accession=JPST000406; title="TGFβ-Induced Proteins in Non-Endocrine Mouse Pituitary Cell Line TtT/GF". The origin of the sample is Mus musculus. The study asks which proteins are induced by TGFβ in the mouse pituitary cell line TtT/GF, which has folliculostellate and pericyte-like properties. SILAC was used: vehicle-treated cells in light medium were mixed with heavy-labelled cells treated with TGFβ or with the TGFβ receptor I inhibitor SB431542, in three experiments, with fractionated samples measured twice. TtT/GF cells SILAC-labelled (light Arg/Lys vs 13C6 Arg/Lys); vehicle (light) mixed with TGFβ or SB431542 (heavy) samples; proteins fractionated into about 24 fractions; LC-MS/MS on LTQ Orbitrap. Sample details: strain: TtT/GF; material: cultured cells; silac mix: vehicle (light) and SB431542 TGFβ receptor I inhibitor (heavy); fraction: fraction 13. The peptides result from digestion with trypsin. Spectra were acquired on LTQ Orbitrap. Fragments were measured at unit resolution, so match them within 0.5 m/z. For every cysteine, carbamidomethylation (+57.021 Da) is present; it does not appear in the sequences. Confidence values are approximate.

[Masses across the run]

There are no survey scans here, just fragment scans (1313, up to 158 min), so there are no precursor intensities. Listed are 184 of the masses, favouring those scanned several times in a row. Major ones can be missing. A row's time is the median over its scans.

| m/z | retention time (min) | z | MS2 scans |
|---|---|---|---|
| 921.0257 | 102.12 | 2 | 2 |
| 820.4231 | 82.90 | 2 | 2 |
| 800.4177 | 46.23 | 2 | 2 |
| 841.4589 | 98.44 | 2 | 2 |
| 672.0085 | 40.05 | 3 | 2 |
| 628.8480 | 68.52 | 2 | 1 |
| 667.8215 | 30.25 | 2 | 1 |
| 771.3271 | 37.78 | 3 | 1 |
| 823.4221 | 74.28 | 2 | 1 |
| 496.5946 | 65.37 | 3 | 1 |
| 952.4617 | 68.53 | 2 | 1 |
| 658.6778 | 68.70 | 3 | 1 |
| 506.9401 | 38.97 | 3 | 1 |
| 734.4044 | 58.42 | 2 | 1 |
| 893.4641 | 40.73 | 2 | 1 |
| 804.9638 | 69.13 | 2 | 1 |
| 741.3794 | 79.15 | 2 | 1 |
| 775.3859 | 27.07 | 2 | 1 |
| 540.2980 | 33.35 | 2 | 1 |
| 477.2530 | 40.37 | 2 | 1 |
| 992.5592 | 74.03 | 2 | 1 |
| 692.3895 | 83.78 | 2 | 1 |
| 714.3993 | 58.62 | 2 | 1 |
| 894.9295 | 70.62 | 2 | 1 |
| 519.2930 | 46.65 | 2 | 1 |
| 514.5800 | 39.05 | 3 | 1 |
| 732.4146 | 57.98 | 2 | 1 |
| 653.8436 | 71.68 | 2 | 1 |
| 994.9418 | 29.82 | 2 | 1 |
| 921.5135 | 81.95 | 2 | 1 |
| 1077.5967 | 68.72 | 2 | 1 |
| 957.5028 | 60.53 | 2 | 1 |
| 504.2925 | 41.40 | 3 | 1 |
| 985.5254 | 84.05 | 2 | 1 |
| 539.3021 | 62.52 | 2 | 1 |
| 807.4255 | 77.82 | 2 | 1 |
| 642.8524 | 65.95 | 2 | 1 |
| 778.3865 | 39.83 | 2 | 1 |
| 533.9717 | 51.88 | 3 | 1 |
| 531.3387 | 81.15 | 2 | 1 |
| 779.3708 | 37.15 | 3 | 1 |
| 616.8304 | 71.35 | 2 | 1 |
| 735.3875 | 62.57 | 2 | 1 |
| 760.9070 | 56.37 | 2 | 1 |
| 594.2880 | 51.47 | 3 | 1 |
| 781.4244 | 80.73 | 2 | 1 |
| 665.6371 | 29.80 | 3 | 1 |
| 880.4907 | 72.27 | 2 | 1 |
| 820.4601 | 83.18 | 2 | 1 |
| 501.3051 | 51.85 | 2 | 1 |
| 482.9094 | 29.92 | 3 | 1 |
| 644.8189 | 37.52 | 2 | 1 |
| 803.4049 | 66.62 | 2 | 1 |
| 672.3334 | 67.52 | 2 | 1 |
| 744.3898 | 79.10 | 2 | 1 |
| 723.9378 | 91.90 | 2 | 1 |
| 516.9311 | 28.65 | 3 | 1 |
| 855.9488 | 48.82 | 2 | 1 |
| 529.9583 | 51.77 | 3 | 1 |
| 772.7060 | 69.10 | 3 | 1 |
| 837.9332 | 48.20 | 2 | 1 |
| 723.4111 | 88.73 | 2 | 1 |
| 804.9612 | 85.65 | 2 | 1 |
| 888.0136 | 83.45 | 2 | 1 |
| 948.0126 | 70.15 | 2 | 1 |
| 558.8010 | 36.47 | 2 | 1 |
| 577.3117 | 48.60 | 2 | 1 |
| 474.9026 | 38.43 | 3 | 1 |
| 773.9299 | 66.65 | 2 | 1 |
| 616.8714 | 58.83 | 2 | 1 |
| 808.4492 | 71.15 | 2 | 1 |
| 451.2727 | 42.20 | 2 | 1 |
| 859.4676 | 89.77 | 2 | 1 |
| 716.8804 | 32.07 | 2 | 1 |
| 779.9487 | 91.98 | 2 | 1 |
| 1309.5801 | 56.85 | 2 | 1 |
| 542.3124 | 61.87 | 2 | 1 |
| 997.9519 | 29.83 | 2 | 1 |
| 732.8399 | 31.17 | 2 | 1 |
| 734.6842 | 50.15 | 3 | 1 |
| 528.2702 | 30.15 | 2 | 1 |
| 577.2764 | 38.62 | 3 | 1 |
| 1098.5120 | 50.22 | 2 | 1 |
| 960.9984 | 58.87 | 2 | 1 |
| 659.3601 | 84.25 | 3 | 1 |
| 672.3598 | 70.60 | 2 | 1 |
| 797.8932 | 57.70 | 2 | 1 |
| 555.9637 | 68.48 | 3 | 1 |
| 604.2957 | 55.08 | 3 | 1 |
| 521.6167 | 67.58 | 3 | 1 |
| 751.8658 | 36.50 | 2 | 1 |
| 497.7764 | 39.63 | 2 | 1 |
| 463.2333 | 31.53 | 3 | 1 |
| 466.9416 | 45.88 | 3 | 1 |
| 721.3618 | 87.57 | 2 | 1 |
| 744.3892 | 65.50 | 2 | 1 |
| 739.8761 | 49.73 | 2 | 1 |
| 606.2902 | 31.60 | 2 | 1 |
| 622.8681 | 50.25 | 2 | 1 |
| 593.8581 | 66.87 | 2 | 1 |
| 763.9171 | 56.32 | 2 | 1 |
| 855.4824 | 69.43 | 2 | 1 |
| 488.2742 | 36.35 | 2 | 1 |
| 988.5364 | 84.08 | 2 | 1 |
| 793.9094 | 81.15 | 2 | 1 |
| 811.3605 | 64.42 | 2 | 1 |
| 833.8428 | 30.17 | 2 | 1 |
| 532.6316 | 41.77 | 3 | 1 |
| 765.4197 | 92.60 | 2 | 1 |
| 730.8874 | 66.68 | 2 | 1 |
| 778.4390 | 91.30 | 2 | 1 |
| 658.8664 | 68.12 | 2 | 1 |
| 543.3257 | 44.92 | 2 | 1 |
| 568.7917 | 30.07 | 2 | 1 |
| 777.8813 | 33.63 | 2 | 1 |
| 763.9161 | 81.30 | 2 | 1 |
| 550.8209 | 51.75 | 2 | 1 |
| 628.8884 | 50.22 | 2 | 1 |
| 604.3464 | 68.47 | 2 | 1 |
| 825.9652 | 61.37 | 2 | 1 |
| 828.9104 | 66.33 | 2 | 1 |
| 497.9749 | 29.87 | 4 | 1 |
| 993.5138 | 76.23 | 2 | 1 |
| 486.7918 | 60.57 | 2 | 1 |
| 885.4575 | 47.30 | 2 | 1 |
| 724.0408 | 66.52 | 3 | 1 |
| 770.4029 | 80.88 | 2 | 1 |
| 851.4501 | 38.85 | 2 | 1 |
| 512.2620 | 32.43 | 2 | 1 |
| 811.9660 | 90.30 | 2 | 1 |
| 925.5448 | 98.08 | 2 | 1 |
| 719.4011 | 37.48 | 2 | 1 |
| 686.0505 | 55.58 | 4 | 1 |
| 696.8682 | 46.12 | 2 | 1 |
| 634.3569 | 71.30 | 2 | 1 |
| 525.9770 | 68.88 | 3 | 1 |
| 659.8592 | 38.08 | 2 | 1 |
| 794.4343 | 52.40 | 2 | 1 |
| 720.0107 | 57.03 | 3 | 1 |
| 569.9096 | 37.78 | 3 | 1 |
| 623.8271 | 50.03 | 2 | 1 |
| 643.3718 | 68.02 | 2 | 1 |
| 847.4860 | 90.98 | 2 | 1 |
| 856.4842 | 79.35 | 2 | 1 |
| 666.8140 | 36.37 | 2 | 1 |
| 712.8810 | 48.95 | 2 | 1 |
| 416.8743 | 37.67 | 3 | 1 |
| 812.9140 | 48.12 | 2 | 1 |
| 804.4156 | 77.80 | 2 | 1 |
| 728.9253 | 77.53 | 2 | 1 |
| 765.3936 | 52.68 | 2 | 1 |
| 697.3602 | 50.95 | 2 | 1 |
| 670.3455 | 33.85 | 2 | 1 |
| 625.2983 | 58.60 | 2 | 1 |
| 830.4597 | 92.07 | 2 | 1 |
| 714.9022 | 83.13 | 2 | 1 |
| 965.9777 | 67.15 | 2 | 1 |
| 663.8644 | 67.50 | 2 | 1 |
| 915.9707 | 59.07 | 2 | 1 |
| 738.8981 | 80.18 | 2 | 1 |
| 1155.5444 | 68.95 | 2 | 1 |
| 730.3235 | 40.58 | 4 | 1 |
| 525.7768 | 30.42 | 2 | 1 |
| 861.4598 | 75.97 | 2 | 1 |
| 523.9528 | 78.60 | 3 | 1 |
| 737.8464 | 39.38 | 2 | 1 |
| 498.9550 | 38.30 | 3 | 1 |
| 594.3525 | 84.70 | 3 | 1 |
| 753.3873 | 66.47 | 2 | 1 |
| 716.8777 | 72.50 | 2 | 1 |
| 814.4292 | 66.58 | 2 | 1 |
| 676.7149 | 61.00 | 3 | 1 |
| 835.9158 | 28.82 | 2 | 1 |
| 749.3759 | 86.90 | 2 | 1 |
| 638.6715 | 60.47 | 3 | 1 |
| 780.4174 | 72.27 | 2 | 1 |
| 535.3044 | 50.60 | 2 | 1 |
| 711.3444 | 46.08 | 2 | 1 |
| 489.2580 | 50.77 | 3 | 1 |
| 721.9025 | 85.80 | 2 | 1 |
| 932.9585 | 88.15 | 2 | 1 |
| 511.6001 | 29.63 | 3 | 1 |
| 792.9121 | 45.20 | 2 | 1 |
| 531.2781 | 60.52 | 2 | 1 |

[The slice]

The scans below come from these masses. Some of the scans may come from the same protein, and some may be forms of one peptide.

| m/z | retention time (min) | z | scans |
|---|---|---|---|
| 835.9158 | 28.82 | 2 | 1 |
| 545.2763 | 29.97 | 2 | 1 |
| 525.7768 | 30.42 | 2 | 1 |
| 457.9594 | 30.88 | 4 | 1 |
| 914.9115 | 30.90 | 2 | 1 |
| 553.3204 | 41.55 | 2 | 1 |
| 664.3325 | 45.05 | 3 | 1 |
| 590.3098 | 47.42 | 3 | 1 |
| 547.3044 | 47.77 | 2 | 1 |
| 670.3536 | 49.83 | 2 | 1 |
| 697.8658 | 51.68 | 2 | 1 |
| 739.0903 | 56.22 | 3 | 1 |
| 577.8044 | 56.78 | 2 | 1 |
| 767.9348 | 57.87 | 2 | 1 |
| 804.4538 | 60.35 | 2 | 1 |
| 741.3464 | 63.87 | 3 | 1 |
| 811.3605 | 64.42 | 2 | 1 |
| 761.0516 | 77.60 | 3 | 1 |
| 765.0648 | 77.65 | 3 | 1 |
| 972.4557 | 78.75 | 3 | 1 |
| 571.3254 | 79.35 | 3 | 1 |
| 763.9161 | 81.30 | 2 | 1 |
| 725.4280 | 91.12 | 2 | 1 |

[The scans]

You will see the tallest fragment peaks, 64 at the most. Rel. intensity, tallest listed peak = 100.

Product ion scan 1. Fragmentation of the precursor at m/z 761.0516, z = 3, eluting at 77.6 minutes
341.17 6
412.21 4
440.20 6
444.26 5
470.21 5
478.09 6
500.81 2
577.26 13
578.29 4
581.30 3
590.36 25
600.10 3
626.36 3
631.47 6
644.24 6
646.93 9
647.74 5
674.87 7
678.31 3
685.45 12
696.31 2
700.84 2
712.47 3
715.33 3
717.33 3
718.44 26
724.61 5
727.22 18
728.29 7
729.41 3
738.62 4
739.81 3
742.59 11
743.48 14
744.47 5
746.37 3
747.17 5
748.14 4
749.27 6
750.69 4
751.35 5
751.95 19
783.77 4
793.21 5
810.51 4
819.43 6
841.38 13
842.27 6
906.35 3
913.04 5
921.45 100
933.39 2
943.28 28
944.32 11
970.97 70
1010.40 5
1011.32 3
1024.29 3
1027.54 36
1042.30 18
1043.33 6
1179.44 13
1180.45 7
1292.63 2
Labelled peaks:
644.24 → y6
631.47 → y11^2+
674.87 → y12^2+ +S
841.38 → y15^2+ +DMS
921.45 → y16^2+ +C
970.97 → y17^2+ +V
1027.54 → y18^2+ +L
685.45 → y18^3+
341.17 → b4
440.20 → b5 +V
715.33 → b7 +CD
933.39 → b9 +MS
819.43 → b15^2+
626.36 → y6-18
718.44 → y13^2+ or y19^3+
Matches:
- GAVLVCDMSSNFLSRPVDVSK 99%
Source protein: Phosphoserine aminotransferase (Psat1, Q99K85)

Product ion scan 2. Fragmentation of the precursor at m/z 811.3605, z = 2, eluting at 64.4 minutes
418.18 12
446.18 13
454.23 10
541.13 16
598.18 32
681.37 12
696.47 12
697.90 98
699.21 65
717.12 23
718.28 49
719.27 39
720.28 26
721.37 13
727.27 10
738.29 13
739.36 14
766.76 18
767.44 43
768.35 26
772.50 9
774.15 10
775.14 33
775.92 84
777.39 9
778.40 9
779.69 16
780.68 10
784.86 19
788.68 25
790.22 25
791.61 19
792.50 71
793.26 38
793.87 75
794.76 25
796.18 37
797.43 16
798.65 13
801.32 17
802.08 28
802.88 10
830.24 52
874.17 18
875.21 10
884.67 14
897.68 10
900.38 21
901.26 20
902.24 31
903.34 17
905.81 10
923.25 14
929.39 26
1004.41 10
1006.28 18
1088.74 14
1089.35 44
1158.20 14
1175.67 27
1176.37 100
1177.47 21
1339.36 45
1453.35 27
Labelled peaks:
454.23 → y3 +WDK(+6)
541.13 → y4 +S
598.18 → y5 +G
699.21 → y6 +T
830.24 → y7 +M
929.39 → y8 +V
1089.35 → y9 +C
1176.37 → y10 +S
1339.36 → y11 +Y
1453.35 → y12 +N
727.27 → y12^2+
775.92 → y13^2+ +P
446.18 → b4
923.25 → b8
774.15 → b7-18
775.14 → b7-17
1006.28 → b9-18
418.18 → a4
802.08 → prec-18^2+
1177.47 → y10 isotope
Matches:
- APNYSCVMTGSWDK(+6) 99%
Source protein: mRNA export factor (Rae1, Q8C570)

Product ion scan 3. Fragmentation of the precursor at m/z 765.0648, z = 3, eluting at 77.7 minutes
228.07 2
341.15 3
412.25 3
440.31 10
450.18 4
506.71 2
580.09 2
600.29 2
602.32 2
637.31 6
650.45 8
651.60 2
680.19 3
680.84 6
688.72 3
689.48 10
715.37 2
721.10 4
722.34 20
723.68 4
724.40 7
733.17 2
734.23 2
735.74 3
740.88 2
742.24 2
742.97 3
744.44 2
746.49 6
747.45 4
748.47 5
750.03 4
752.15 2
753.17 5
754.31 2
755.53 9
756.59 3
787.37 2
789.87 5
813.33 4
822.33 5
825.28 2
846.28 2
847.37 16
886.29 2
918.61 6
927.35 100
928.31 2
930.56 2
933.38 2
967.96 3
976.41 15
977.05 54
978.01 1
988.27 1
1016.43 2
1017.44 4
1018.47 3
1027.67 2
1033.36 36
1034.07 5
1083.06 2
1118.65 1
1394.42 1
Compared with scan 1, this peptide measures about 12.04 Da heavier. Shared peaks include scan 1's b4, b5 and b7. Shifted by that mass, divided by the ion's charge: scan 1's y11^2+ to 637.31, y12^2+ to 680.84, y15^2+ to 847.37, y16^2+ to 927.35, y17^2+ to 977.05.
Labelled peaks:
650.45 → y6
637.31 → y11^2+
680.84 → y12^2+ +S
724.40 → y13^2+ +S
789.87 → y14^2+ +M
847.37 → y15^2+ +D
927.35 → y16^2+ +C
977.05 → y17^2+ +V
1033.36 → y18^2+ +L
1083.06 → y19^2+ +V
722.34 → y19^3+
341.15 → b4
440.31 → b5 +V
715.37 → b7 +CD
846.28 → b8 +M
822.33 → b15^2+
1027.67 → b19^2+
412.25 → a5
651.60 → y6 isotope
Matches:
- GAVLVCDMSSNFLSR(+6)PVDVSK(+6) 99%
Source protein: Phosphoserine aminotransferase (Psat1, Q99K85)

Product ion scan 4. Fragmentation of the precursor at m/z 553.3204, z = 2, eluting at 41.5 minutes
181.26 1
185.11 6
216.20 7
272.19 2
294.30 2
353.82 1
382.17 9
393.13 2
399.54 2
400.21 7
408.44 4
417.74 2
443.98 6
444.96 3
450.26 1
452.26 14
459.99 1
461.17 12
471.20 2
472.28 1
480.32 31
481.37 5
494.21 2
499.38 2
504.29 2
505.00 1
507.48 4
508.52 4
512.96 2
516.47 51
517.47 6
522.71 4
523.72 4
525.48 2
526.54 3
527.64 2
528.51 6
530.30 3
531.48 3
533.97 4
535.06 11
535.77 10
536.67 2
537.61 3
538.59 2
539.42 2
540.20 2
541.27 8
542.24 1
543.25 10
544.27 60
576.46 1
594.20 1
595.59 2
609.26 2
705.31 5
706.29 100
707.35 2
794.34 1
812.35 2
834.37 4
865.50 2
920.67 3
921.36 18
Labelled peaks:
294.30 → y2 +LR(+6)
706.29 → y6
834.37 → y7 +Q
417.74 → y7^2+
921.36 → y8 +S
461.17 → y8^2+
185.11 → b2 +AL
272.19 → b3 +S
400.21 → b4 +Q
452.26 → y8-18^2+
382.17 → b4-18
544.27 → prec-18^2+
707.35 → y6 isotope
Matches:
- ALSQPDTVLR(+6) 99%
Source protein: Ribonuclease inhibitor (Rnh1, Q91VI7)

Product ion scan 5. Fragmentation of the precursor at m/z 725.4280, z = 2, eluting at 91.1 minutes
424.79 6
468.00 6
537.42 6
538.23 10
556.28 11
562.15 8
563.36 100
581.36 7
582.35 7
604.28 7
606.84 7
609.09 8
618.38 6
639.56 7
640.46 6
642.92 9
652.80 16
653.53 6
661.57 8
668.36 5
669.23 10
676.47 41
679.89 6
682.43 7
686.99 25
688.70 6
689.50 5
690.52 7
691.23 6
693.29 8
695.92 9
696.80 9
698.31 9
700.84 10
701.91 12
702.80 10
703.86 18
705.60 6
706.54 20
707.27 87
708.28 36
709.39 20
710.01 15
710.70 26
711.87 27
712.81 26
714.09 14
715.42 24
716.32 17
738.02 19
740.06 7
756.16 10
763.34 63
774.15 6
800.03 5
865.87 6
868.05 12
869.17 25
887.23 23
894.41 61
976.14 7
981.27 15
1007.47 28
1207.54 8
Labelled peaks:
563.36 → y5
676.47 → y6 +L
763.34 → y7 +S
894.41 → y8 +M
1007.47 → y9 +L
1207.54 → y11 +SI
604.28 → y11^2+
556.28 → b5
774.15 → b7 +MS
887.23 → b8 +L
538.23 → b5-18
756.16 → b7-18
669.23 → b6-18 or y12^2+
Matches:
- IESILMSLPLTAR(+6) 99%
Source protein: Oxygen-dependent coproporphyrinogen-III oxidase, mitochondrial (Cpox, P36552)

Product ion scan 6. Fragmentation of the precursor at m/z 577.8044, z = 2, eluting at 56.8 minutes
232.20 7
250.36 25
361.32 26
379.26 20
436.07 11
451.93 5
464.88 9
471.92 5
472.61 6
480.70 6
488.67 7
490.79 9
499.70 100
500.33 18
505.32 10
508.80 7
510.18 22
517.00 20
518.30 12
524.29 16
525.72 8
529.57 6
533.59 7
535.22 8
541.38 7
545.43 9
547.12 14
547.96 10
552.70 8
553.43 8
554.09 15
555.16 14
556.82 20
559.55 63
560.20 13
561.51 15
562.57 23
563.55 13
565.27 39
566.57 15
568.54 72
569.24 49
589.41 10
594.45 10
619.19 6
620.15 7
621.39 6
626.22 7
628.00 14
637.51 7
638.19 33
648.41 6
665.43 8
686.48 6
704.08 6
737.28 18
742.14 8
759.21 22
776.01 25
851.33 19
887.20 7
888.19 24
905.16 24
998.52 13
Labelled peaks:
379.26 → y3 +EPK(+6)
510.18 → y4 +M
638.19 → y5 +Q
737.28 → y6 +V
851.33 → y7 +N
998.52 → y8 +F
499.70 → y8^2+
517.00 → b5
905.16 → b8 +QME
232.20 → y2-18
620.15 → y5-18
759.21 → b7-17
887.20 → b8-18
888.19 → b8-17
568.54 → prec-18^2+
Matches:
- GVFNVQMEPK(+6) 99%
Source protein: Eukaryotic translation initiation factor 2 subunit 1 (Eif2s1, Q6ZWX6)

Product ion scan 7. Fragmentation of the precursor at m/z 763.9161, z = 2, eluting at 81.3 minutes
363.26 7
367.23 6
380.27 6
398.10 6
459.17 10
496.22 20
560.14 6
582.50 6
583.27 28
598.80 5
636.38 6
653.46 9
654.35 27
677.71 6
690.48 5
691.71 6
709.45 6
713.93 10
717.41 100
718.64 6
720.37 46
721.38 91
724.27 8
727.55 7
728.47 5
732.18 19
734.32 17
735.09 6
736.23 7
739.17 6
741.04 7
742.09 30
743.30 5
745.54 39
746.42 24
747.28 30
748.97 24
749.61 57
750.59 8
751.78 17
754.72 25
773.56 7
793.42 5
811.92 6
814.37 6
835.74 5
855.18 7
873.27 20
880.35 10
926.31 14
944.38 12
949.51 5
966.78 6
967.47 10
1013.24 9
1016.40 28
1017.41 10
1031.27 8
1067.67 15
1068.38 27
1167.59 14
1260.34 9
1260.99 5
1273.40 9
Labelled peaks:
367.23 → y3 +LTK(+6)
496.22 → y4 +E
583.27 → y5 +S
654.35 → y6 +A
880.35 → y8 +LL
967.47 → y9 +S
1167.59 → y11 +VT
459.17 → b5
560.14 → b6 +T
873.27 → b9 +SLL
944.38 → b10 +A
636.38 → y6-18
949.51 → y9-18
926.31 → b10-18
754.72 → prec-18^2+
Matches:
- AGCAVTSLLASELTK(+6) 99%
Source protein: Protein diaphanous homolog 1 (Diaph1, O08808)

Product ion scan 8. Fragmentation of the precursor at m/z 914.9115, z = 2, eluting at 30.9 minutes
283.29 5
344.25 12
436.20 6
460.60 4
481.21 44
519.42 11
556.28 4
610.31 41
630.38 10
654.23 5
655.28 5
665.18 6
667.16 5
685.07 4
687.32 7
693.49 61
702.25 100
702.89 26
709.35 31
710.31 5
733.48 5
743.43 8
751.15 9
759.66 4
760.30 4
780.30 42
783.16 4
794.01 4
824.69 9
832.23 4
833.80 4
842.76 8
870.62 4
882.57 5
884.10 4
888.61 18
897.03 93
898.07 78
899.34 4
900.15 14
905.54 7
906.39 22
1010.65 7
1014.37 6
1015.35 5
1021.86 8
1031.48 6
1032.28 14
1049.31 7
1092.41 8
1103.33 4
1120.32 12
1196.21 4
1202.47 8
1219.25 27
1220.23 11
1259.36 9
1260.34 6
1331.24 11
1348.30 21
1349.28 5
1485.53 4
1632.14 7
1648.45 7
Labelled peaks:
344.25 → y2 +YR(+6)
481.21 → y3 +H
610.31 → y4 +E
709.35 → y5 +V
780.30 → y6 +A
1202.47 → y10
1259.36 → y11 +G
630.38 → y11^2+
702.25 → y13^2+ +GS
759.66 → y14^2+ +D
1049.31 → b10
1120.32 → b11 +A
1219.25 → b12 +V
1348.30 → b13 +E
1485.53 → b14 +H
1648.45 → b15 +Y
899.34 → y7-18
1014.37 → y8-17
693.49 → y13-18^2+
667.16 → b7-17
1032.28 → b10-17
1103.33 → b11-17
1331.24 → b13-17
1092.41 → a11
710.31 → y5 isotope
1015.35 → y8-17 isotope
1220.23 → b12 isotope
1260.34 → y11 isotope
1349.28 → b13 isotope
Matches:
- YFDGSGGNNHAVEHYR(+6) 99%
Source protein: Ubiquitin carboxyl-terminal hydrolase 5 (Usp5, P56399)

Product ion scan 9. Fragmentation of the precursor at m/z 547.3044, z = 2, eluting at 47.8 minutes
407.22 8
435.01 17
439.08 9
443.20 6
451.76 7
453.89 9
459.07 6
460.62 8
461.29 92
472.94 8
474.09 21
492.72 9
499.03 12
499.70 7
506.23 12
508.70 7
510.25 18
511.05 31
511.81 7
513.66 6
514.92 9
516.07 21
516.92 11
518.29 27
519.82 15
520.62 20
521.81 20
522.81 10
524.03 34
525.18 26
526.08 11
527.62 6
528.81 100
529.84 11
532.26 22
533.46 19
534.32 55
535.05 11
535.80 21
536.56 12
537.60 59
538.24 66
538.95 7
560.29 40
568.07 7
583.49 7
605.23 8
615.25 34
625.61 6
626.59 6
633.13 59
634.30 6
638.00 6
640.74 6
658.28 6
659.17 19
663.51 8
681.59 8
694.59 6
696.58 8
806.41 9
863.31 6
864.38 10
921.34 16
Labelled peaks:
560.29 → y6
659.17 → y7 +V
806.41 → y8 +F
921.34 → y9 +D
435.01 → b4
534.32 → b5 +V
633.13 → b6 +V
516.07 → b5-18
615.25 → b6-18
461.29 → y5 or y9^2+
538.24 → prec-18^2+
634.30 → b6 isotope
Matches:
- ATDFVVPGPGK(+6) 99%
Source protein: Isocitrate dehydrogenase [NADP] cytoplasmic (Idh1, O88844)

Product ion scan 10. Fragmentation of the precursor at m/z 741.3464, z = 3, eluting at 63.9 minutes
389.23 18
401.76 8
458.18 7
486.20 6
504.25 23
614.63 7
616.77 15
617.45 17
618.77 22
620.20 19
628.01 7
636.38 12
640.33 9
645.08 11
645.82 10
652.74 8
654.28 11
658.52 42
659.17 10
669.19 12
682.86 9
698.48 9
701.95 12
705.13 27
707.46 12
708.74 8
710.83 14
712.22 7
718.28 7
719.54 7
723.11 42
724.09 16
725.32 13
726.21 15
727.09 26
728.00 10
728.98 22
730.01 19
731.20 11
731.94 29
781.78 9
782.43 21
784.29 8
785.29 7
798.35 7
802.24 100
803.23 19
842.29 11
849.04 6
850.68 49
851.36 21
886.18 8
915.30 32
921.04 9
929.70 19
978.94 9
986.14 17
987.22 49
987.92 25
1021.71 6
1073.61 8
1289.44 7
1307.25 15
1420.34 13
Labelled peaks:
389.23 → y3 +HAR(+6)
504.25 → y4 +D
802.24 → y7 +GQL
401.76 → y7^2+
915.30 → y8 +I
458.18 → y8^2+
1073.61 → y10 +SA
682.86 → y12^2+ +MC
782.43 → y14^2+ +AQ
850.68 → y15^2+ +H
886.18 → y16^2+ +A
929.70 → y17^2+ +S
987.22 → y18^2+ +D
658.52 → y18^3+
659.17 → b6
618.77 → b11^2+
1307.25 → b12 +A
654.28 → b12^2+
1420.34 → b13 +I
710.83 → b13^2+
1021.71 → b19^2+
784.29 → y7-18
712.22 → b7-18
1289.44 → b12-18
645.08 → b12-18^2+
617.45 → y11^2+ or y5
986.14 → b18^2+ or y9
Matches:
- TFDSAHAQMCSAIGQLDHAR(+6) 99%
Source protein: Protein PML (Pml, Q60953)

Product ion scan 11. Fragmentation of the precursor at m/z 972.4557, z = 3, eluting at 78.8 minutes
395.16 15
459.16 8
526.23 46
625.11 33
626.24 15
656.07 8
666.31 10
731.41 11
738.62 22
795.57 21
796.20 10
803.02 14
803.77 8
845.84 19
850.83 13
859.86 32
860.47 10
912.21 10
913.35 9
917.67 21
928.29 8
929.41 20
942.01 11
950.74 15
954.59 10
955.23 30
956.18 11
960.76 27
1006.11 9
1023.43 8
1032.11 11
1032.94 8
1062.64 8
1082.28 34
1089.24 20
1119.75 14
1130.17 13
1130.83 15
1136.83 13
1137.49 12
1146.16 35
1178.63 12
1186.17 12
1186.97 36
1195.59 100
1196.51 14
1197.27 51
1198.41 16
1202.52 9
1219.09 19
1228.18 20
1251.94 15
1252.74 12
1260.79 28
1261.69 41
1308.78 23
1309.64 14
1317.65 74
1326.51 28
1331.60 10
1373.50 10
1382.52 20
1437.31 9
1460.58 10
Labelled peaks:
395.16 → y3 +LEK(+6)
526.23 → y4 +M
625.11 → y5 +V
1082.28 → y9
1197.27 → y10 +D
1326.51 → y11 +E
1228.18 → y21^2+
1202.52 → b11
1331.60 → b12 +E
666.31 → b12^2+
1460.58 → b13 +E
795.57 → b14^2+ +E
859.86 → b15^2+ +E
917.67 → b16^2+ +D
1032.11 → b18^2+ +ND
1089.24 → b19^2+ +D
1146.16 → b20^2+ +I
1195.59 → b21^2+ +V
1260.79 → b22^2+ +M
1317.65 → b23^2+ +L
850.83 → b15-18^2+
1136.83 → b20-18^2+
1251.94 → b22-18^2+
1186.97 → b21-17^2+ or b21-18^2+
626.24 → y5 isotope
1198.41 → y10 isotope
Matches:
- IPHIPGTLEDEEEEEDNDDIVMLEK(+6) 99%
Source protein: Lon protease homolog 2, peroxisomal (Lonp2, Q9DBN5)

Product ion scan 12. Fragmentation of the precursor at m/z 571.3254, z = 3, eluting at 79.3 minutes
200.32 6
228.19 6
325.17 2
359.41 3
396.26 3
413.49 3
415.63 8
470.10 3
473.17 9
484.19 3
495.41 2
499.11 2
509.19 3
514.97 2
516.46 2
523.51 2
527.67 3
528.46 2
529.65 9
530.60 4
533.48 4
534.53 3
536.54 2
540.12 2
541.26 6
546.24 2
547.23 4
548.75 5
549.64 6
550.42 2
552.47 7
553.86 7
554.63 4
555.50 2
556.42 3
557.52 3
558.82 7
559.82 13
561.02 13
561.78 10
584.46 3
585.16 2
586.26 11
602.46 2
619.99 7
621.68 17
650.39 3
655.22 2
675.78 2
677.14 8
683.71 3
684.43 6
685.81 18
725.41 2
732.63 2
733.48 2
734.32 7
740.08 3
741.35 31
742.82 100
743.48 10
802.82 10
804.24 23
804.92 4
Labelled peaks:
396.26 → y4
509.19 → y5 +L
473.17 → y9^2+
529.65 → y10^2+ +L
586.26 → y11^2+ +L
621.68 → y12^2+ +A
685.81 → y13^2+ +Q
742.82 → y14^2+ +N
228.19 → b2 +NL
470.10 → b4 +NQ
541.26 → b5 +A
677.14 → y13-18^2+
Matches:
- NLNQALLDLHALGSAR(+6) 99%
Source protein: Ferritin light chain 1 (Ftl1, P29391)

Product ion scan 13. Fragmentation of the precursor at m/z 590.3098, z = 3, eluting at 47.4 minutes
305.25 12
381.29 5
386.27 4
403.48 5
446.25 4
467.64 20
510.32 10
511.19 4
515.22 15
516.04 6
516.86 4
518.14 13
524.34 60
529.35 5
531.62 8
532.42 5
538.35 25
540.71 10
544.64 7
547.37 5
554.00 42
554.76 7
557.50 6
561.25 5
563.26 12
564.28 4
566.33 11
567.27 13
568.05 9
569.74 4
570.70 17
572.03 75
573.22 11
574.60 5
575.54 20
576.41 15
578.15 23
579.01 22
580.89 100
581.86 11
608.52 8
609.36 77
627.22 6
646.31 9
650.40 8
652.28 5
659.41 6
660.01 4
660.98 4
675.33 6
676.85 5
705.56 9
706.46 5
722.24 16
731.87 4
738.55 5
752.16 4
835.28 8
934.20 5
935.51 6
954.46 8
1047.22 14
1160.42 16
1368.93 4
Labelled peaks:
305.25 → y5^2+
722.24 → y6 +I
540.71 → y9^2+ +DEI
608.52 → y10^2+ +H
538.35 → y14^3+
934.20 → b9
467.64 → b9^2+
1047.22 → b10 +I
524.34 → b10^2+
1160.42 → b11 +I
580.89 → b11^2+
515.22 → b10-18^2+
572.03 → b11-18^2+
Matches:
- VGHSTAHDEIIPMSIR(+6) 99%
Source protein: Malectin (Mlec, Q6ZQI3)

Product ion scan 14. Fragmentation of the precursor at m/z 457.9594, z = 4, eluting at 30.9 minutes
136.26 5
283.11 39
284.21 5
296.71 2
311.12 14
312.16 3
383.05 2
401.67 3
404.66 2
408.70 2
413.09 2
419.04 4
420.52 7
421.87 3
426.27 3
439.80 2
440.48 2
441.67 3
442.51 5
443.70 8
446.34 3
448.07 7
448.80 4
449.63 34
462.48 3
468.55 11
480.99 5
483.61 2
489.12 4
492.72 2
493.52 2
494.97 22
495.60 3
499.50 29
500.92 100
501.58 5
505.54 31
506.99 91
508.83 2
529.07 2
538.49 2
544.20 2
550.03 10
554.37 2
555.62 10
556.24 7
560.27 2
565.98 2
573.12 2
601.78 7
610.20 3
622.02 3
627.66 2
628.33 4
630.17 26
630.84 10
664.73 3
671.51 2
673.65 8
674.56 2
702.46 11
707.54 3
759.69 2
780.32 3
Labelled peaks:
630.17 → y11^2+
449.63 → y12^3+ +S
702.46 → y13^2+ +G
468.55 → y13^3+
506.99 → y14^3+ +D
311.12 → b2 +YF
426.27 → b3 +D
283.11 → a2
Matches:
- YFDGSGGNNHAVEHYR(+6) 99%
Source protein: Ubiquitin carboxyl-terminal hydrolase 5 (Usp5, P56399)

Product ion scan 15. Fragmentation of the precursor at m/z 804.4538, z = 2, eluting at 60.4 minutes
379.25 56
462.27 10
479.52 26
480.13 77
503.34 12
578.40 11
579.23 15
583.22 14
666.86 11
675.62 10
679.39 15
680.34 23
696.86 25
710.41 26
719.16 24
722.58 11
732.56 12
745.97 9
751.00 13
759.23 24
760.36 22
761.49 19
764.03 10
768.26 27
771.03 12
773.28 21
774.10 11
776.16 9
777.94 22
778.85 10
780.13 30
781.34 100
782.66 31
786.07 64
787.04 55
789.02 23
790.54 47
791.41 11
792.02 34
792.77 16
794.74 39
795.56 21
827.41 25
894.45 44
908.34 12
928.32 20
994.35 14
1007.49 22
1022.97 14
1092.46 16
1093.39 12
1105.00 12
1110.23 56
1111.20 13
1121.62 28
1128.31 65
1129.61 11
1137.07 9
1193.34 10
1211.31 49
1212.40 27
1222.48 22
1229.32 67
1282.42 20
Labelled peaks:
379.25 → y3 +PEK(+6)
480.13 → y4 +T
579.23 → y5 +V
680.34 → y6 +T
781.34 → y7 +T
894.45 → y8 +I
1007.49 → y9 +L
1121.62 → y10 +N
1222.48 → y11 +T
776.16 → y14^2+ +ISQ
827.41 → b8
928.32 → b9 +T
1128.31 → b11 +TV
462.27 → y4-18
583.22 → b6-18
Matches:
- GISQTNLITTVTPEK(+6) 99%
Source protein: Band 4.1-like protein 3 (Epb41l3, Q9WV92)

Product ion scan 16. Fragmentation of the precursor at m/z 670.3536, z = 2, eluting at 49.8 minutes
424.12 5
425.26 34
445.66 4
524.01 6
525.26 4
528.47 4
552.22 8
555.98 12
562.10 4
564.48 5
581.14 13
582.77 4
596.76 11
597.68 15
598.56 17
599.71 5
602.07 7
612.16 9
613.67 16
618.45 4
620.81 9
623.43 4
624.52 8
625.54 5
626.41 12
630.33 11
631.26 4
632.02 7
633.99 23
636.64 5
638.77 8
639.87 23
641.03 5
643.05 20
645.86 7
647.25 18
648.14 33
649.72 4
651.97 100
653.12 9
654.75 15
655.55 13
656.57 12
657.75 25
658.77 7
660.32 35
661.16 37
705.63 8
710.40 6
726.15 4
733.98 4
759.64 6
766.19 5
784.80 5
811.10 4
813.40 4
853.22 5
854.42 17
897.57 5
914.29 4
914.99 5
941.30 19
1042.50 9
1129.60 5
Labelled peaks:
425.26 → y3 +PFR(+6)
710.40 → y6 +EGV
854.42 → y8 +GS
1042.50 → y10 +TS
1129.60 → y11 +S
630.33 → b7
525.26 → b6-18
661.16 → prec-18^2+
631.26 → b7 isotope
Matches:
- LPSTSGSEGVPFR(+6) 99%
Source protein: Ephrin type-A receptor 2 (Epha2, Q03145)

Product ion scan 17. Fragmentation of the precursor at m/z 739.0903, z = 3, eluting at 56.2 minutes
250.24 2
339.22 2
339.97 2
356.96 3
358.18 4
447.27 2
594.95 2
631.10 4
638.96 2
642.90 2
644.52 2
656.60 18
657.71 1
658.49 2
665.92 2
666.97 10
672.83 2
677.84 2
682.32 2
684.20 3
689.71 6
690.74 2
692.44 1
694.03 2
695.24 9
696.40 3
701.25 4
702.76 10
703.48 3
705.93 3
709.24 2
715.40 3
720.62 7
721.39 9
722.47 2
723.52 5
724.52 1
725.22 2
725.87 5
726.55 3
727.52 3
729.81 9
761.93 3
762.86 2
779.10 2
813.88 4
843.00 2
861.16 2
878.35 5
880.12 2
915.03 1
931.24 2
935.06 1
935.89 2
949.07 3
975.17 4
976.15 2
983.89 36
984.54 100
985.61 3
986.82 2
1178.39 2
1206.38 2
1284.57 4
Labelled peaks:
1284.57 → y11
642.90 → y11^2+
813.88 → y15^2+
878.35 → y16^2+ +E
935.89 → y17^2+ +D
984.54 → y18^2+ +P
656.60 → y18^3+
703.48 → b7
761.93 → b15-18^2+
Matches:
- LK(+6)PDEGGEVPVLNVSYK(+6)PQK(+6) 99%
Source protein: ATP-binding cassette sub-family E member 1 (Abce1, P61222)

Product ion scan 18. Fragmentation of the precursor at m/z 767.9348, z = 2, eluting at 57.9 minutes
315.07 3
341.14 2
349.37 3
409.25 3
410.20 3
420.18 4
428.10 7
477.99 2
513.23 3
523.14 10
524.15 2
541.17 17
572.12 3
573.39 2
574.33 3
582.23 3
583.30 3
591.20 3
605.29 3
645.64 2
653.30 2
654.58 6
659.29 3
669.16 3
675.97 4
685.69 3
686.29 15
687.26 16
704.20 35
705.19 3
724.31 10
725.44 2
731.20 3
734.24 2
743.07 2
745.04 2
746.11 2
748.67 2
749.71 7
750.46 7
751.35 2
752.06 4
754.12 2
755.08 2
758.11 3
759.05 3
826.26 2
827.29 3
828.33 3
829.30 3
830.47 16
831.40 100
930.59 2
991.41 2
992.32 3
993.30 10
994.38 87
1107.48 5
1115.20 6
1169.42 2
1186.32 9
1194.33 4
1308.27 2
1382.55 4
Labelled peaks:
420.18 → y4
605.29 → y6 +GQ
734.24 → y7 +E
831.40 → y8 +P
994.38 → y9 +Y
1107.48 → y10 +L
341.14 → b3 +LIN
428.10 → b4 +S
541.17 → b5 +L
704.20 → b6 +Y
1186.32 → b11
1382.55 → b13 +PV
410.20 → b4-18
523.14 → b5-18
686.29 → b6-18
687.26 → b6-17
1169.42 → b11-17
513.23 → a5
705.19 → b6 isotope
Matches:
- LINSLYPEGQAPVK(+6) 99%
Source protein: Transgelin-2 (Tagln2, Q9WVA4)

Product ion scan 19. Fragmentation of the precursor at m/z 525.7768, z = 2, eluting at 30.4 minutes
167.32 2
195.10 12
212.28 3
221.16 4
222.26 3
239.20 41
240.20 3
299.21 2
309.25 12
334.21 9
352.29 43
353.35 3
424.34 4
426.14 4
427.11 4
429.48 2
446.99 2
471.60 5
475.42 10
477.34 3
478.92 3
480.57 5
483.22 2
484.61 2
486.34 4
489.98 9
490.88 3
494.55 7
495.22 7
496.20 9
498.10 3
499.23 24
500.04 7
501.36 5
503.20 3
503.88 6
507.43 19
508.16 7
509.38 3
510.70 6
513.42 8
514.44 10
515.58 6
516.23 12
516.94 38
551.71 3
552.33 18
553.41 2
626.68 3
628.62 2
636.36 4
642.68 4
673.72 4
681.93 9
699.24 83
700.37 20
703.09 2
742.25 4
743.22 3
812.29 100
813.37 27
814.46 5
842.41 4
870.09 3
Labelled peaks:
309.25 → y3 +GAR(+6)
424.34 → y4 +D
495.22 → y5 +A
552.33 → y6 +G
699.24 → y7 +F
812.29 → y8 +I
475.42 → y9^2+ +H
239.20 → b2 +TH
352.29 → b3 +I
499.23 → b4 +F
742.25 → b7 +GAD
477.34 → y5-18
221.16 → b2-18
334.21 → b3-18
516.94 → prec-18^2+
353.35 → b3 isotope
500.04 → b4 isotope
553.41 → y6 isotope
700.37 → y7 isotope
813.37 → y8 isotope
Matches:
- THIFGADGAR(+6) 99%
Source protein: Iron-sulfur cluster transfer protein NUBPL (Nubpl, Q9CWD8)

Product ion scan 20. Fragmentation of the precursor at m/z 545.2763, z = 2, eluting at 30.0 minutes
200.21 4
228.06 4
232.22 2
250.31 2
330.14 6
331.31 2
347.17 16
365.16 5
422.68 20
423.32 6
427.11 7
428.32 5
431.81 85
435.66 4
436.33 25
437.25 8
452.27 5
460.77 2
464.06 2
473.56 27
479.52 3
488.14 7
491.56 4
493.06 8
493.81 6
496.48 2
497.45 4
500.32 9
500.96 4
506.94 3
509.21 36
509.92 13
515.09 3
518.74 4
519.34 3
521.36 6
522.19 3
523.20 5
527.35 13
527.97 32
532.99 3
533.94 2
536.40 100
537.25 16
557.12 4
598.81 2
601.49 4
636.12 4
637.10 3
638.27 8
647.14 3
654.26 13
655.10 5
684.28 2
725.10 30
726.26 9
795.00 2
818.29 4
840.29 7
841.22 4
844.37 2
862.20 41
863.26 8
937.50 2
Labelled peaks:
250.31 → y2 +PK(+6)
436.33 → y3 +W
638.27 → y5 +SD
725.10 → y6 +S
862.20 → y7 +H
431.81 → y7^2+
228.06 → b2 +NI
365.16 → b3 +H
452.27 → b4 +S
654.26 → b6 +SD
840.29 → b7 +W
937.50 → b8 +P
844.37 → y7-18
422.68 → y7-18^2+
347.17 → b3-18
200.21 → a2
536.40 → prec-18^2+
437.25 → y3 isotope
655.10 → b6 isotope
726.26 → y6 isotope
841.22 → b7 isotope
863.26 → y7 isotope
Matches:
- NIHSSDWPK(+6) 99%
Source protein: RNA transcription, translation and transport factor protein (RTRAF, Q9CQE8)

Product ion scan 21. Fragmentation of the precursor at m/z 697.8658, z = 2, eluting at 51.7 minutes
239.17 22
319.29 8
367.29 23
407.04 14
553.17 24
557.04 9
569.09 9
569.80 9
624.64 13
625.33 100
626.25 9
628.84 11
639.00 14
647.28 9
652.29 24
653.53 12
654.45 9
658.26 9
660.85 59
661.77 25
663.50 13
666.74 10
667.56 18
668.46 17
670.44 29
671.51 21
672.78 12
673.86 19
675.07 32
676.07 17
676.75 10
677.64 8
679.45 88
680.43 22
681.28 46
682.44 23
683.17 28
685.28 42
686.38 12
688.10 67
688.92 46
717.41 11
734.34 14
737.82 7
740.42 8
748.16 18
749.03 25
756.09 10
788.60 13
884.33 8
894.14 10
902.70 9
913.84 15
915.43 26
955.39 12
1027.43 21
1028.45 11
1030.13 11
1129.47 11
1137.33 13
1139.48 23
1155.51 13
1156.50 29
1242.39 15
Labelled peaks:
1156.50 → y9
239.17 → b2 +TH
367.29 → b3 +Q
1129.47 → b9
915.43 → b7 or y7
Matches:
- THQLFCQDVLK(+6) 80%
Source protein: UDP-glucose:glycoprotein glucosyltransferase 1 (Uggt2, E9Q4X2), if the peptide is right

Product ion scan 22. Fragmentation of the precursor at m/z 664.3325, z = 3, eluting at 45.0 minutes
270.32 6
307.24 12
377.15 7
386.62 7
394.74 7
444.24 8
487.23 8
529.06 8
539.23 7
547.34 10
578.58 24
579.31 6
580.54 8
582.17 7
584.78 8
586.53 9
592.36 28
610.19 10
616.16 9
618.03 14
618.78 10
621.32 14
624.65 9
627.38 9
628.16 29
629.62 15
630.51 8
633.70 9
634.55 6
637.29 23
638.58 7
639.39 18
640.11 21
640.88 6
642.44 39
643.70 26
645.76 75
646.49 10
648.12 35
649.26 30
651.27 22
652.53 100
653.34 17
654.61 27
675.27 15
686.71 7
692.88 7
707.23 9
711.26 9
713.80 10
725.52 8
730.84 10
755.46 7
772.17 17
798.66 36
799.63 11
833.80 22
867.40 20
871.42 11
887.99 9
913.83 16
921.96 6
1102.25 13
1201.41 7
Labelled peaks:
307.24 → y2 +CK
444.24 → y3 +H
772.17 → y6 +SQL
386.62 → y6^2+
871.42 → y7 +V
713.80 → y12^2+
798.66 → y14^2+ +GL
867.40 → y15^2+ +H
539.23 → y4-18
755.46 → y6-17
377.15 → b3-18
547.34 → b5-18
675.27 → b6-18
487.23 → b9-18^2+
Matches:
- EQHGLQLQGEVSQLHCK 90%

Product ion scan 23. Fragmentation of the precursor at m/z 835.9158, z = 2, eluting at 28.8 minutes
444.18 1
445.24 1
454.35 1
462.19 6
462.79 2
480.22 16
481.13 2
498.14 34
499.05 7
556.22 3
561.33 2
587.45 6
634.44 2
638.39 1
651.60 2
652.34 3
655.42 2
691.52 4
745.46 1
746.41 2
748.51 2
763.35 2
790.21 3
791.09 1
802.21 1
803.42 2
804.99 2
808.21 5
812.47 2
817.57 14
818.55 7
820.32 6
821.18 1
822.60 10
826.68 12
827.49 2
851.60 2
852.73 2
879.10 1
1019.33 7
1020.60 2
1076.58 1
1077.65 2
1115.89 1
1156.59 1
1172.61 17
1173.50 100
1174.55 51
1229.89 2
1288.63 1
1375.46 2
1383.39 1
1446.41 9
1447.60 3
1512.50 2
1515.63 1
Labelled peaks:
556.22 → y5
1019.33 → y10
1173.50 → y12 +PG
587.45 → y12^2+
1446.41 → y15 +ASD
498.14 → b5
652.34 → b7 +PG
820.32 → b9 +PA
480.22 → b5-18
826.68 → prec-18^2+
481.13 → b5-18 isotope
499.05 → b5 isotope
821.18 → b9 isotope
1174.55 → y12 isotope
1447.60 → y15 isotope
Matches:
- HSASDPGPAPVVNSSSR(+6) 99%
Source protein: Transport and Golgi organization protein 1 homolog (Mia3, Q8BI84)

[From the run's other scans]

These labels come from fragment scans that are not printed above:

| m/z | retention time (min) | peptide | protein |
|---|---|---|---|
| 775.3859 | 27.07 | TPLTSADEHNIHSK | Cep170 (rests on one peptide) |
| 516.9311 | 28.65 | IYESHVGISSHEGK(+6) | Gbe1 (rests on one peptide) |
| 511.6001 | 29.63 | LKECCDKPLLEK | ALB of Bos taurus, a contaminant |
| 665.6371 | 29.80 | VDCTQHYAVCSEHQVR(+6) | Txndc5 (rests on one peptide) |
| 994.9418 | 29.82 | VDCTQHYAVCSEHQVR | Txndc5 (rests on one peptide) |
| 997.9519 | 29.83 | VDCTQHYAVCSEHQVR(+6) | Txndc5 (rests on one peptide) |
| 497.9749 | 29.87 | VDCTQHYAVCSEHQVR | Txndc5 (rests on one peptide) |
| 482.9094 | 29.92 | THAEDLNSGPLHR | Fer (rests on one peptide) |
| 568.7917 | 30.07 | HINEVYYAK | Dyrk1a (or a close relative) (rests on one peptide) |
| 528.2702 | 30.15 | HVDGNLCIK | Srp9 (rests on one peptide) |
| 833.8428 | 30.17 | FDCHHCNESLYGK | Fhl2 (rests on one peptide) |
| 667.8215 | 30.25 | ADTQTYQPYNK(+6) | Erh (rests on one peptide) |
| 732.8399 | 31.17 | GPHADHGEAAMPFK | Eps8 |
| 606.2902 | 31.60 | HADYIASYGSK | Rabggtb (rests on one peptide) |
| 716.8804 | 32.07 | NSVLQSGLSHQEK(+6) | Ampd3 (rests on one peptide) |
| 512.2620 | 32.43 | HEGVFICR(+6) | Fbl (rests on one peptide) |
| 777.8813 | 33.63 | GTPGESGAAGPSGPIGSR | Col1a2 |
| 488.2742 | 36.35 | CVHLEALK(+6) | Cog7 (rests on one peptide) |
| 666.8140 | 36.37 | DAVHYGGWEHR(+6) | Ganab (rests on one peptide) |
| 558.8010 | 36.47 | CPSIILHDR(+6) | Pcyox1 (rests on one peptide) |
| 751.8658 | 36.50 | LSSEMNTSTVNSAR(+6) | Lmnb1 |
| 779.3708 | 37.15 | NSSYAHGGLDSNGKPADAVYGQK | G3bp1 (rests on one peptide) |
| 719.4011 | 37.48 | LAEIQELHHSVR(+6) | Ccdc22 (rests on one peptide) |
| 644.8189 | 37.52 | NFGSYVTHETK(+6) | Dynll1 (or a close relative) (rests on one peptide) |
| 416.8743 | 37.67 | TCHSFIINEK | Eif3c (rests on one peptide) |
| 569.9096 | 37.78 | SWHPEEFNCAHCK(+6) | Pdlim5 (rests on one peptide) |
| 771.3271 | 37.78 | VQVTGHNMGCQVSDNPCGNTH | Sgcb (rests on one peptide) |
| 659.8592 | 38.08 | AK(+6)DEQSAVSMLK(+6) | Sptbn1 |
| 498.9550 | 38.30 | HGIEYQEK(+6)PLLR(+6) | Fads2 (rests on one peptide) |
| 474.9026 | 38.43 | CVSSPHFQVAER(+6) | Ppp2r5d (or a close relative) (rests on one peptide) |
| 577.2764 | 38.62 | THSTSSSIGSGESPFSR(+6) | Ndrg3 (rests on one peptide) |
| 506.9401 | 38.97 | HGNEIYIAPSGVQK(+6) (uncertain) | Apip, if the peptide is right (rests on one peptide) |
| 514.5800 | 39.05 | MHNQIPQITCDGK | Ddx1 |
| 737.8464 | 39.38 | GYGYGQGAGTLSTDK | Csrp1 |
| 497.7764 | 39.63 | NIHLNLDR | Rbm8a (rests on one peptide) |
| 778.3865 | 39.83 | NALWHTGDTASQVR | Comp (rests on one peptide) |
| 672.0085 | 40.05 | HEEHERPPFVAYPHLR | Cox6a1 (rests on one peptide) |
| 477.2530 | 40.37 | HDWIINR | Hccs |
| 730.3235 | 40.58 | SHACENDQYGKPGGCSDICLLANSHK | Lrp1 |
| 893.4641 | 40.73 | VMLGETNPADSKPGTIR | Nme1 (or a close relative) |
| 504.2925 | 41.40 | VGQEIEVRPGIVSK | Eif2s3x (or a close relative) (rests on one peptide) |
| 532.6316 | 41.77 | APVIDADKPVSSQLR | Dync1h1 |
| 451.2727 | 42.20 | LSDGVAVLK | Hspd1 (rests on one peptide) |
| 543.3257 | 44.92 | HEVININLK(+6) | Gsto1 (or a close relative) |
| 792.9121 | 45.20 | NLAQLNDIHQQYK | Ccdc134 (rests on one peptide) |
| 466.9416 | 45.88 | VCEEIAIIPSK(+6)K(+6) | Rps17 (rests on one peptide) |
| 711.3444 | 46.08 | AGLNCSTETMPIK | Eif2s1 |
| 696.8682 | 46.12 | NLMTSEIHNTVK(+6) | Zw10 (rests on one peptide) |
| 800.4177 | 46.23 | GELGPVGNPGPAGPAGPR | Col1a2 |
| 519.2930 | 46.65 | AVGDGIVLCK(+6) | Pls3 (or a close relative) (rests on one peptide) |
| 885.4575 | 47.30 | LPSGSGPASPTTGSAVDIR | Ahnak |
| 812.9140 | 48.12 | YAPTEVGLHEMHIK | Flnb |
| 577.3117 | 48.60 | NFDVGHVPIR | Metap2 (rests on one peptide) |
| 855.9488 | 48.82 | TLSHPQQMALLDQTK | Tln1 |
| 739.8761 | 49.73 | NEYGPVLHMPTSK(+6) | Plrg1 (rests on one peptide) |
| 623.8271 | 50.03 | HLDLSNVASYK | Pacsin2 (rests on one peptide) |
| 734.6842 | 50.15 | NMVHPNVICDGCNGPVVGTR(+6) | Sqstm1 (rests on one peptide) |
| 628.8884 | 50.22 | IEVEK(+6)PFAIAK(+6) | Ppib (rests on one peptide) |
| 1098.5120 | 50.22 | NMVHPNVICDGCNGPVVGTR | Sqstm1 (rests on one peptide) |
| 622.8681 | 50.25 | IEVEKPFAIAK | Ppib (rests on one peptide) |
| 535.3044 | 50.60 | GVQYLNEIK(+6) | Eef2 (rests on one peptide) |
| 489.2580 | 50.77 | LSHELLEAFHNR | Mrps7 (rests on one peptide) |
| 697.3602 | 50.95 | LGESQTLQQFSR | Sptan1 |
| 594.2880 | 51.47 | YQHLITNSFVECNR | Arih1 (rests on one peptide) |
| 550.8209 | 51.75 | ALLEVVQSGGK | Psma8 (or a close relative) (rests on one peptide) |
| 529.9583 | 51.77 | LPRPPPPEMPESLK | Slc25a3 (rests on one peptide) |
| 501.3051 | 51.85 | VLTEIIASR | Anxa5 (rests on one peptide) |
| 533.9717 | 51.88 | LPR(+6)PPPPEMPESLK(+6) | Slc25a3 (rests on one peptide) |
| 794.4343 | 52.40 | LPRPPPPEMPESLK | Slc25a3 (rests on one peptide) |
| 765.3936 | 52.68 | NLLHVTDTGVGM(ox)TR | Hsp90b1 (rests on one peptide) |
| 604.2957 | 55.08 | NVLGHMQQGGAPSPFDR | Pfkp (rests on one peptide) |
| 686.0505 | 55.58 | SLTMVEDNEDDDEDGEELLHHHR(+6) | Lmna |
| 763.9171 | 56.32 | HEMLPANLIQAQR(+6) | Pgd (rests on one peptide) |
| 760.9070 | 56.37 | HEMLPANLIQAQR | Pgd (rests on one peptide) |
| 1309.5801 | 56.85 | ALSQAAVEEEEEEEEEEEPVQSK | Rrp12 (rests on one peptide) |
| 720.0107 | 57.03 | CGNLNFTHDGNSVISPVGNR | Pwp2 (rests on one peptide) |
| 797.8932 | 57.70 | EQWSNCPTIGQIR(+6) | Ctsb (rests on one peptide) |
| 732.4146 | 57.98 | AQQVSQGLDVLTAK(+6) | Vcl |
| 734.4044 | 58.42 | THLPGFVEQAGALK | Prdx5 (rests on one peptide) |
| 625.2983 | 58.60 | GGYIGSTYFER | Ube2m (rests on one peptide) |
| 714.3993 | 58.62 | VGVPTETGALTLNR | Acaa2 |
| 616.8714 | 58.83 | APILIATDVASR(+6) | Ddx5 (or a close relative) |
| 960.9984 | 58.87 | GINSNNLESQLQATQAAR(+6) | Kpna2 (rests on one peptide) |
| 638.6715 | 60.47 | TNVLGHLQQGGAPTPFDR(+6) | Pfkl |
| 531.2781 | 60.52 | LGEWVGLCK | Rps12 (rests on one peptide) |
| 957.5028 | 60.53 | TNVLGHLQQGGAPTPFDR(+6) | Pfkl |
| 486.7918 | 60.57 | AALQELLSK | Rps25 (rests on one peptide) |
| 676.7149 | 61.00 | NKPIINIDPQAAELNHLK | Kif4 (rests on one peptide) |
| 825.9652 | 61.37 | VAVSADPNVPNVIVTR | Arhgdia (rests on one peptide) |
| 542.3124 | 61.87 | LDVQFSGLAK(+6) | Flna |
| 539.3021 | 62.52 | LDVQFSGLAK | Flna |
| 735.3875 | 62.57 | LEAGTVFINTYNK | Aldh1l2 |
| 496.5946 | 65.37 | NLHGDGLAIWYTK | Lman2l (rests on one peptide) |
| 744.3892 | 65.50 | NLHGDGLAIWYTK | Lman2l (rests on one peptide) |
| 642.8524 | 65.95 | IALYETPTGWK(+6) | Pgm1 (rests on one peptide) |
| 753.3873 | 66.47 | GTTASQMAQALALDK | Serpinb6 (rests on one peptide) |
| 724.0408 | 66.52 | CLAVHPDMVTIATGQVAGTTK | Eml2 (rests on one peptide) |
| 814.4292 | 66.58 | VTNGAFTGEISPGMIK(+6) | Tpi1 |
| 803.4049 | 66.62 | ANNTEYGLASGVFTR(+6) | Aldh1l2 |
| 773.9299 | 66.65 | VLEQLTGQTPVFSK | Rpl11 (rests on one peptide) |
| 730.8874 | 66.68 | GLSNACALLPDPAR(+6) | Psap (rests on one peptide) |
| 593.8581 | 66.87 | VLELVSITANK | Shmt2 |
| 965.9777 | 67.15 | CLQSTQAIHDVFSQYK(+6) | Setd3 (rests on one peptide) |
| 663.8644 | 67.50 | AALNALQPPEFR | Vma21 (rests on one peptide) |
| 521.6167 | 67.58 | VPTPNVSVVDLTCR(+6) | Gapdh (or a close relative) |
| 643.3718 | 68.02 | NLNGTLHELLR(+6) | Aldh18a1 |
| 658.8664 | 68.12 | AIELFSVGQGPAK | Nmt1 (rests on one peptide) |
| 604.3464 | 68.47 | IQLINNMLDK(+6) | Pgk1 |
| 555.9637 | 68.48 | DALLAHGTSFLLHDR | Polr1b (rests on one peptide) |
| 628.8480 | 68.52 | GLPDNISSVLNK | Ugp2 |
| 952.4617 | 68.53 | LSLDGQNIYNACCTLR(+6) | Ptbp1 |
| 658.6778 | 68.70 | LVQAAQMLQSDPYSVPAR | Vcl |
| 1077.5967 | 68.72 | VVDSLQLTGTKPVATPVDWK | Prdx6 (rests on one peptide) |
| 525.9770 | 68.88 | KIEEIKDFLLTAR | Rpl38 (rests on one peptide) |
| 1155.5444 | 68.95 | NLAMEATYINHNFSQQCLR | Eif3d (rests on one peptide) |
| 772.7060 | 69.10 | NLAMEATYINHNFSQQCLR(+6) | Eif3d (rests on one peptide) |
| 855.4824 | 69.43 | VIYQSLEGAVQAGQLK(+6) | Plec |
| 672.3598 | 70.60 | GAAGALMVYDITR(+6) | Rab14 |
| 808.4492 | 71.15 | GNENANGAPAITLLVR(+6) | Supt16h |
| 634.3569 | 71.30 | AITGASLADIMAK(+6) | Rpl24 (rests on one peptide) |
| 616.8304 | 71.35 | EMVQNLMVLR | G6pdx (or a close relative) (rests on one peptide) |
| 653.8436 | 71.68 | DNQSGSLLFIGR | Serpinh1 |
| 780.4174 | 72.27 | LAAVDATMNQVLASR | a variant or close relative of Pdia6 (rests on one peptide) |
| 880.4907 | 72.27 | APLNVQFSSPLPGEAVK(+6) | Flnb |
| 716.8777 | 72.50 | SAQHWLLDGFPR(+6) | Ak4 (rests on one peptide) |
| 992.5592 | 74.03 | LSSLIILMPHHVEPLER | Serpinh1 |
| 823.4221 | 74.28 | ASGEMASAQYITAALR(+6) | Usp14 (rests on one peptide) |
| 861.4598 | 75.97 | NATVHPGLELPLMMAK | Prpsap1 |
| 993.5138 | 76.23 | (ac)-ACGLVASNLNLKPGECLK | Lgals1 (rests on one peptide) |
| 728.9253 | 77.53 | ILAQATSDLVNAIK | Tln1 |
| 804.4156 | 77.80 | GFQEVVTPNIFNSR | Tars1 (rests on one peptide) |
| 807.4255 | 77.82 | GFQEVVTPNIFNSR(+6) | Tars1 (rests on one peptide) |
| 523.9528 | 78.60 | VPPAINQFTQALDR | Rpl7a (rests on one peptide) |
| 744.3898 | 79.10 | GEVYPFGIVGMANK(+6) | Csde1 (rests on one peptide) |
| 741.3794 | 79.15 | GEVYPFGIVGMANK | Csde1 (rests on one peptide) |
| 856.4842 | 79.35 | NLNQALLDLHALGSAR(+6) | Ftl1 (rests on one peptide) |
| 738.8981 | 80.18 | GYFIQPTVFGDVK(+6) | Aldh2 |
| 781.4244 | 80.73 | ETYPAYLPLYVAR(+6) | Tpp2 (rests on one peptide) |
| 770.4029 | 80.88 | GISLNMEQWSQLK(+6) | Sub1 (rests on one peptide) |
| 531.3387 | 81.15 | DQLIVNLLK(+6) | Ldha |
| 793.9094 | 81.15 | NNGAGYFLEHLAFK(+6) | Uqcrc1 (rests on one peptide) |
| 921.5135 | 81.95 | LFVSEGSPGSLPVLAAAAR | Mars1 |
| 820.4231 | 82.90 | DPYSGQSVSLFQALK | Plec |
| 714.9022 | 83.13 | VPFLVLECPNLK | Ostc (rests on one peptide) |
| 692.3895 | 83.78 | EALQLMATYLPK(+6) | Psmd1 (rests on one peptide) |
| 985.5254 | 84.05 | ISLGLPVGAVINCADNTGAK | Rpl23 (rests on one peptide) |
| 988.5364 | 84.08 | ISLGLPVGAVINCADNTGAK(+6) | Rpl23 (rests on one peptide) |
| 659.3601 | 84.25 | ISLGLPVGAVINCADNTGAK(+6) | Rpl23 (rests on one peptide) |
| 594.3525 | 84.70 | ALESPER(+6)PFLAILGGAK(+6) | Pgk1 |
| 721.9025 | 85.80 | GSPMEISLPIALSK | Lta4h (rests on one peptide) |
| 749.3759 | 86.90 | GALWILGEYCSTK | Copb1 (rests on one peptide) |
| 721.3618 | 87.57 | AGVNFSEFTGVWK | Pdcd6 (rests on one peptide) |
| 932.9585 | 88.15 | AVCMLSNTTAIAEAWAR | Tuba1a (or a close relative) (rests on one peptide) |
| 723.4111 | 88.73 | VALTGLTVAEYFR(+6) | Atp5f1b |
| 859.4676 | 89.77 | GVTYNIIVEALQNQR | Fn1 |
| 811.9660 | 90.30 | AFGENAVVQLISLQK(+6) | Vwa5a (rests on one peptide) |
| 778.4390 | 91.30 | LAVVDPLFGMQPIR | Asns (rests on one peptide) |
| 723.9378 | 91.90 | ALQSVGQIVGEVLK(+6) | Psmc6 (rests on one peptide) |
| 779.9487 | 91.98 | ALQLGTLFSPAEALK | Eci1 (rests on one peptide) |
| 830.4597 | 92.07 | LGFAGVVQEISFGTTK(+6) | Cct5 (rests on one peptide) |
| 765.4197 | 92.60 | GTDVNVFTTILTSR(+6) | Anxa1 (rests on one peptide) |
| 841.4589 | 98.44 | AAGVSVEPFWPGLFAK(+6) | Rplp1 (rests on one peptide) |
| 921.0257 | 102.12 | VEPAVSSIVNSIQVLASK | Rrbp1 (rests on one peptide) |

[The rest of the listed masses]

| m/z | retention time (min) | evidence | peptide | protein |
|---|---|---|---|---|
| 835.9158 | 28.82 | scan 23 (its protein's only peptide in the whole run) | HSASDPGPAPVVNSSSR(+6) | Mia3 (rests on one peptide) |
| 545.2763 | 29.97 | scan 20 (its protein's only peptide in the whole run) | NIHSSDWPK(+6) | RTRAF (rests on one peptide) |
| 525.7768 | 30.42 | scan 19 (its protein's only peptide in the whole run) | THIFGADGAR(+6) | Nubpl (rests on one peptide) |
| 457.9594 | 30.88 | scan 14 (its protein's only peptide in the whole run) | YFDGSGGNNHAVEHYR(+6) | Usp5 (rests on one peptide) |
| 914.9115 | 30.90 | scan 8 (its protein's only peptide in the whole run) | YFDGSGGNNHAVEHYR(+6) | Usp5 (rests on one peptide) |
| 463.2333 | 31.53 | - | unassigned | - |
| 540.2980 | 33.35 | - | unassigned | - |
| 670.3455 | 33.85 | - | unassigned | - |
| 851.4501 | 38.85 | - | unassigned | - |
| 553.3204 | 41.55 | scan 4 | ALSQPDTVLR(+6) | Rnh1 |
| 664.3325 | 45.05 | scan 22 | EQHGLQLQGEVSQLHCK | - |
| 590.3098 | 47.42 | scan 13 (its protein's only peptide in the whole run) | VGHSTAHDEIIPMSIR(+6) | Mlec (rests on one peptide) |
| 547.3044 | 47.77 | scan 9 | ATDFVVPGPGK(+6) | Idh1 |
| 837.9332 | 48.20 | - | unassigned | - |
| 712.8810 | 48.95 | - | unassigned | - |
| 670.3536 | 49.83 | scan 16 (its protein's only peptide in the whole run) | LPSTSGSEGVPFR(+6) | Epha2 (rests on one peptide) |
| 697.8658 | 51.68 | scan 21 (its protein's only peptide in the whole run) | THQLFCQDVLK(+6) (uncertain) | Uggt2, if the peptide is right (rests on one peptide) |
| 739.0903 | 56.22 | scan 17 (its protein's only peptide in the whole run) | LK(+6)PDEGGEVPVLNVSYK(+6)PQK(+6) | Abce1 (rests on one peptide) |
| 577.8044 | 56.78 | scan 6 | GVFNVQMEPK(+6) | Eif2s1 |
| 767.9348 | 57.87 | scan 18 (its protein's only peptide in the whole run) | LINSLYPEGQAPVK(+6) | Tagln2 (rests on one peptide) |
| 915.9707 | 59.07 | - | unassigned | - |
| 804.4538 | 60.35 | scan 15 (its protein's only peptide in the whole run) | GISQTNLITTVTPEK(+6) | Epb41l3 (rests on one peptide) |
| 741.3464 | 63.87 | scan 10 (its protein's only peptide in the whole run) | TFDSAHAQMCSAIGQLDHAR(+6) | Pml (rests on one peptide) |
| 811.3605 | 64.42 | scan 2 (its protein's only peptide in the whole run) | APNYSCVMTGSWDK(+6) | Rae1 (rests on one peptide) |
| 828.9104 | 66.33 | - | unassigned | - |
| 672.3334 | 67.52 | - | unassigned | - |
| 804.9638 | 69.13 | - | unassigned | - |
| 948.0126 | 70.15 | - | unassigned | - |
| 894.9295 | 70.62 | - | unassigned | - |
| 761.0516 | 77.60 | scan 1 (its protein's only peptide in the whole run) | GAVLVCDMSSNFLSRPVDVSK | Psat1 (rests on one peptide) |
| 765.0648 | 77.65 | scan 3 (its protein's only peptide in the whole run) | GAVLVCDMSSNFLSR(+6)PVDVSK(+6) | Psat1 (rests on one peptide) |
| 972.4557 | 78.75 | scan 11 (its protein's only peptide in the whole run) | IPHIPGTLEDEEEEEDNDDIVMLEK(+6) | Lonp2 (rests on one peptide) |
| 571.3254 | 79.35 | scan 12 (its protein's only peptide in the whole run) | NLNQALLDLHALGSAR(+6) | Ftl1 (rests on one peptide) |
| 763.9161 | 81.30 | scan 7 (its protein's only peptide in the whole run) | AGCAVTSLLASELTK(+6) | Diaph1 (rests on one peptide) |
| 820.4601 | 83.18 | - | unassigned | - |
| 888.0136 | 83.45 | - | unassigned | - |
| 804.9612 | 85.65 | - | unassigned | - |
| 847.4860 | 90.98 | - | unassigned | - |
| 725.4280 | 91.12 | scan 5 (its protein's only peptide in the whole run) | IESILMSLPLTAR(+6) | Cpox (rests on one peptide) |
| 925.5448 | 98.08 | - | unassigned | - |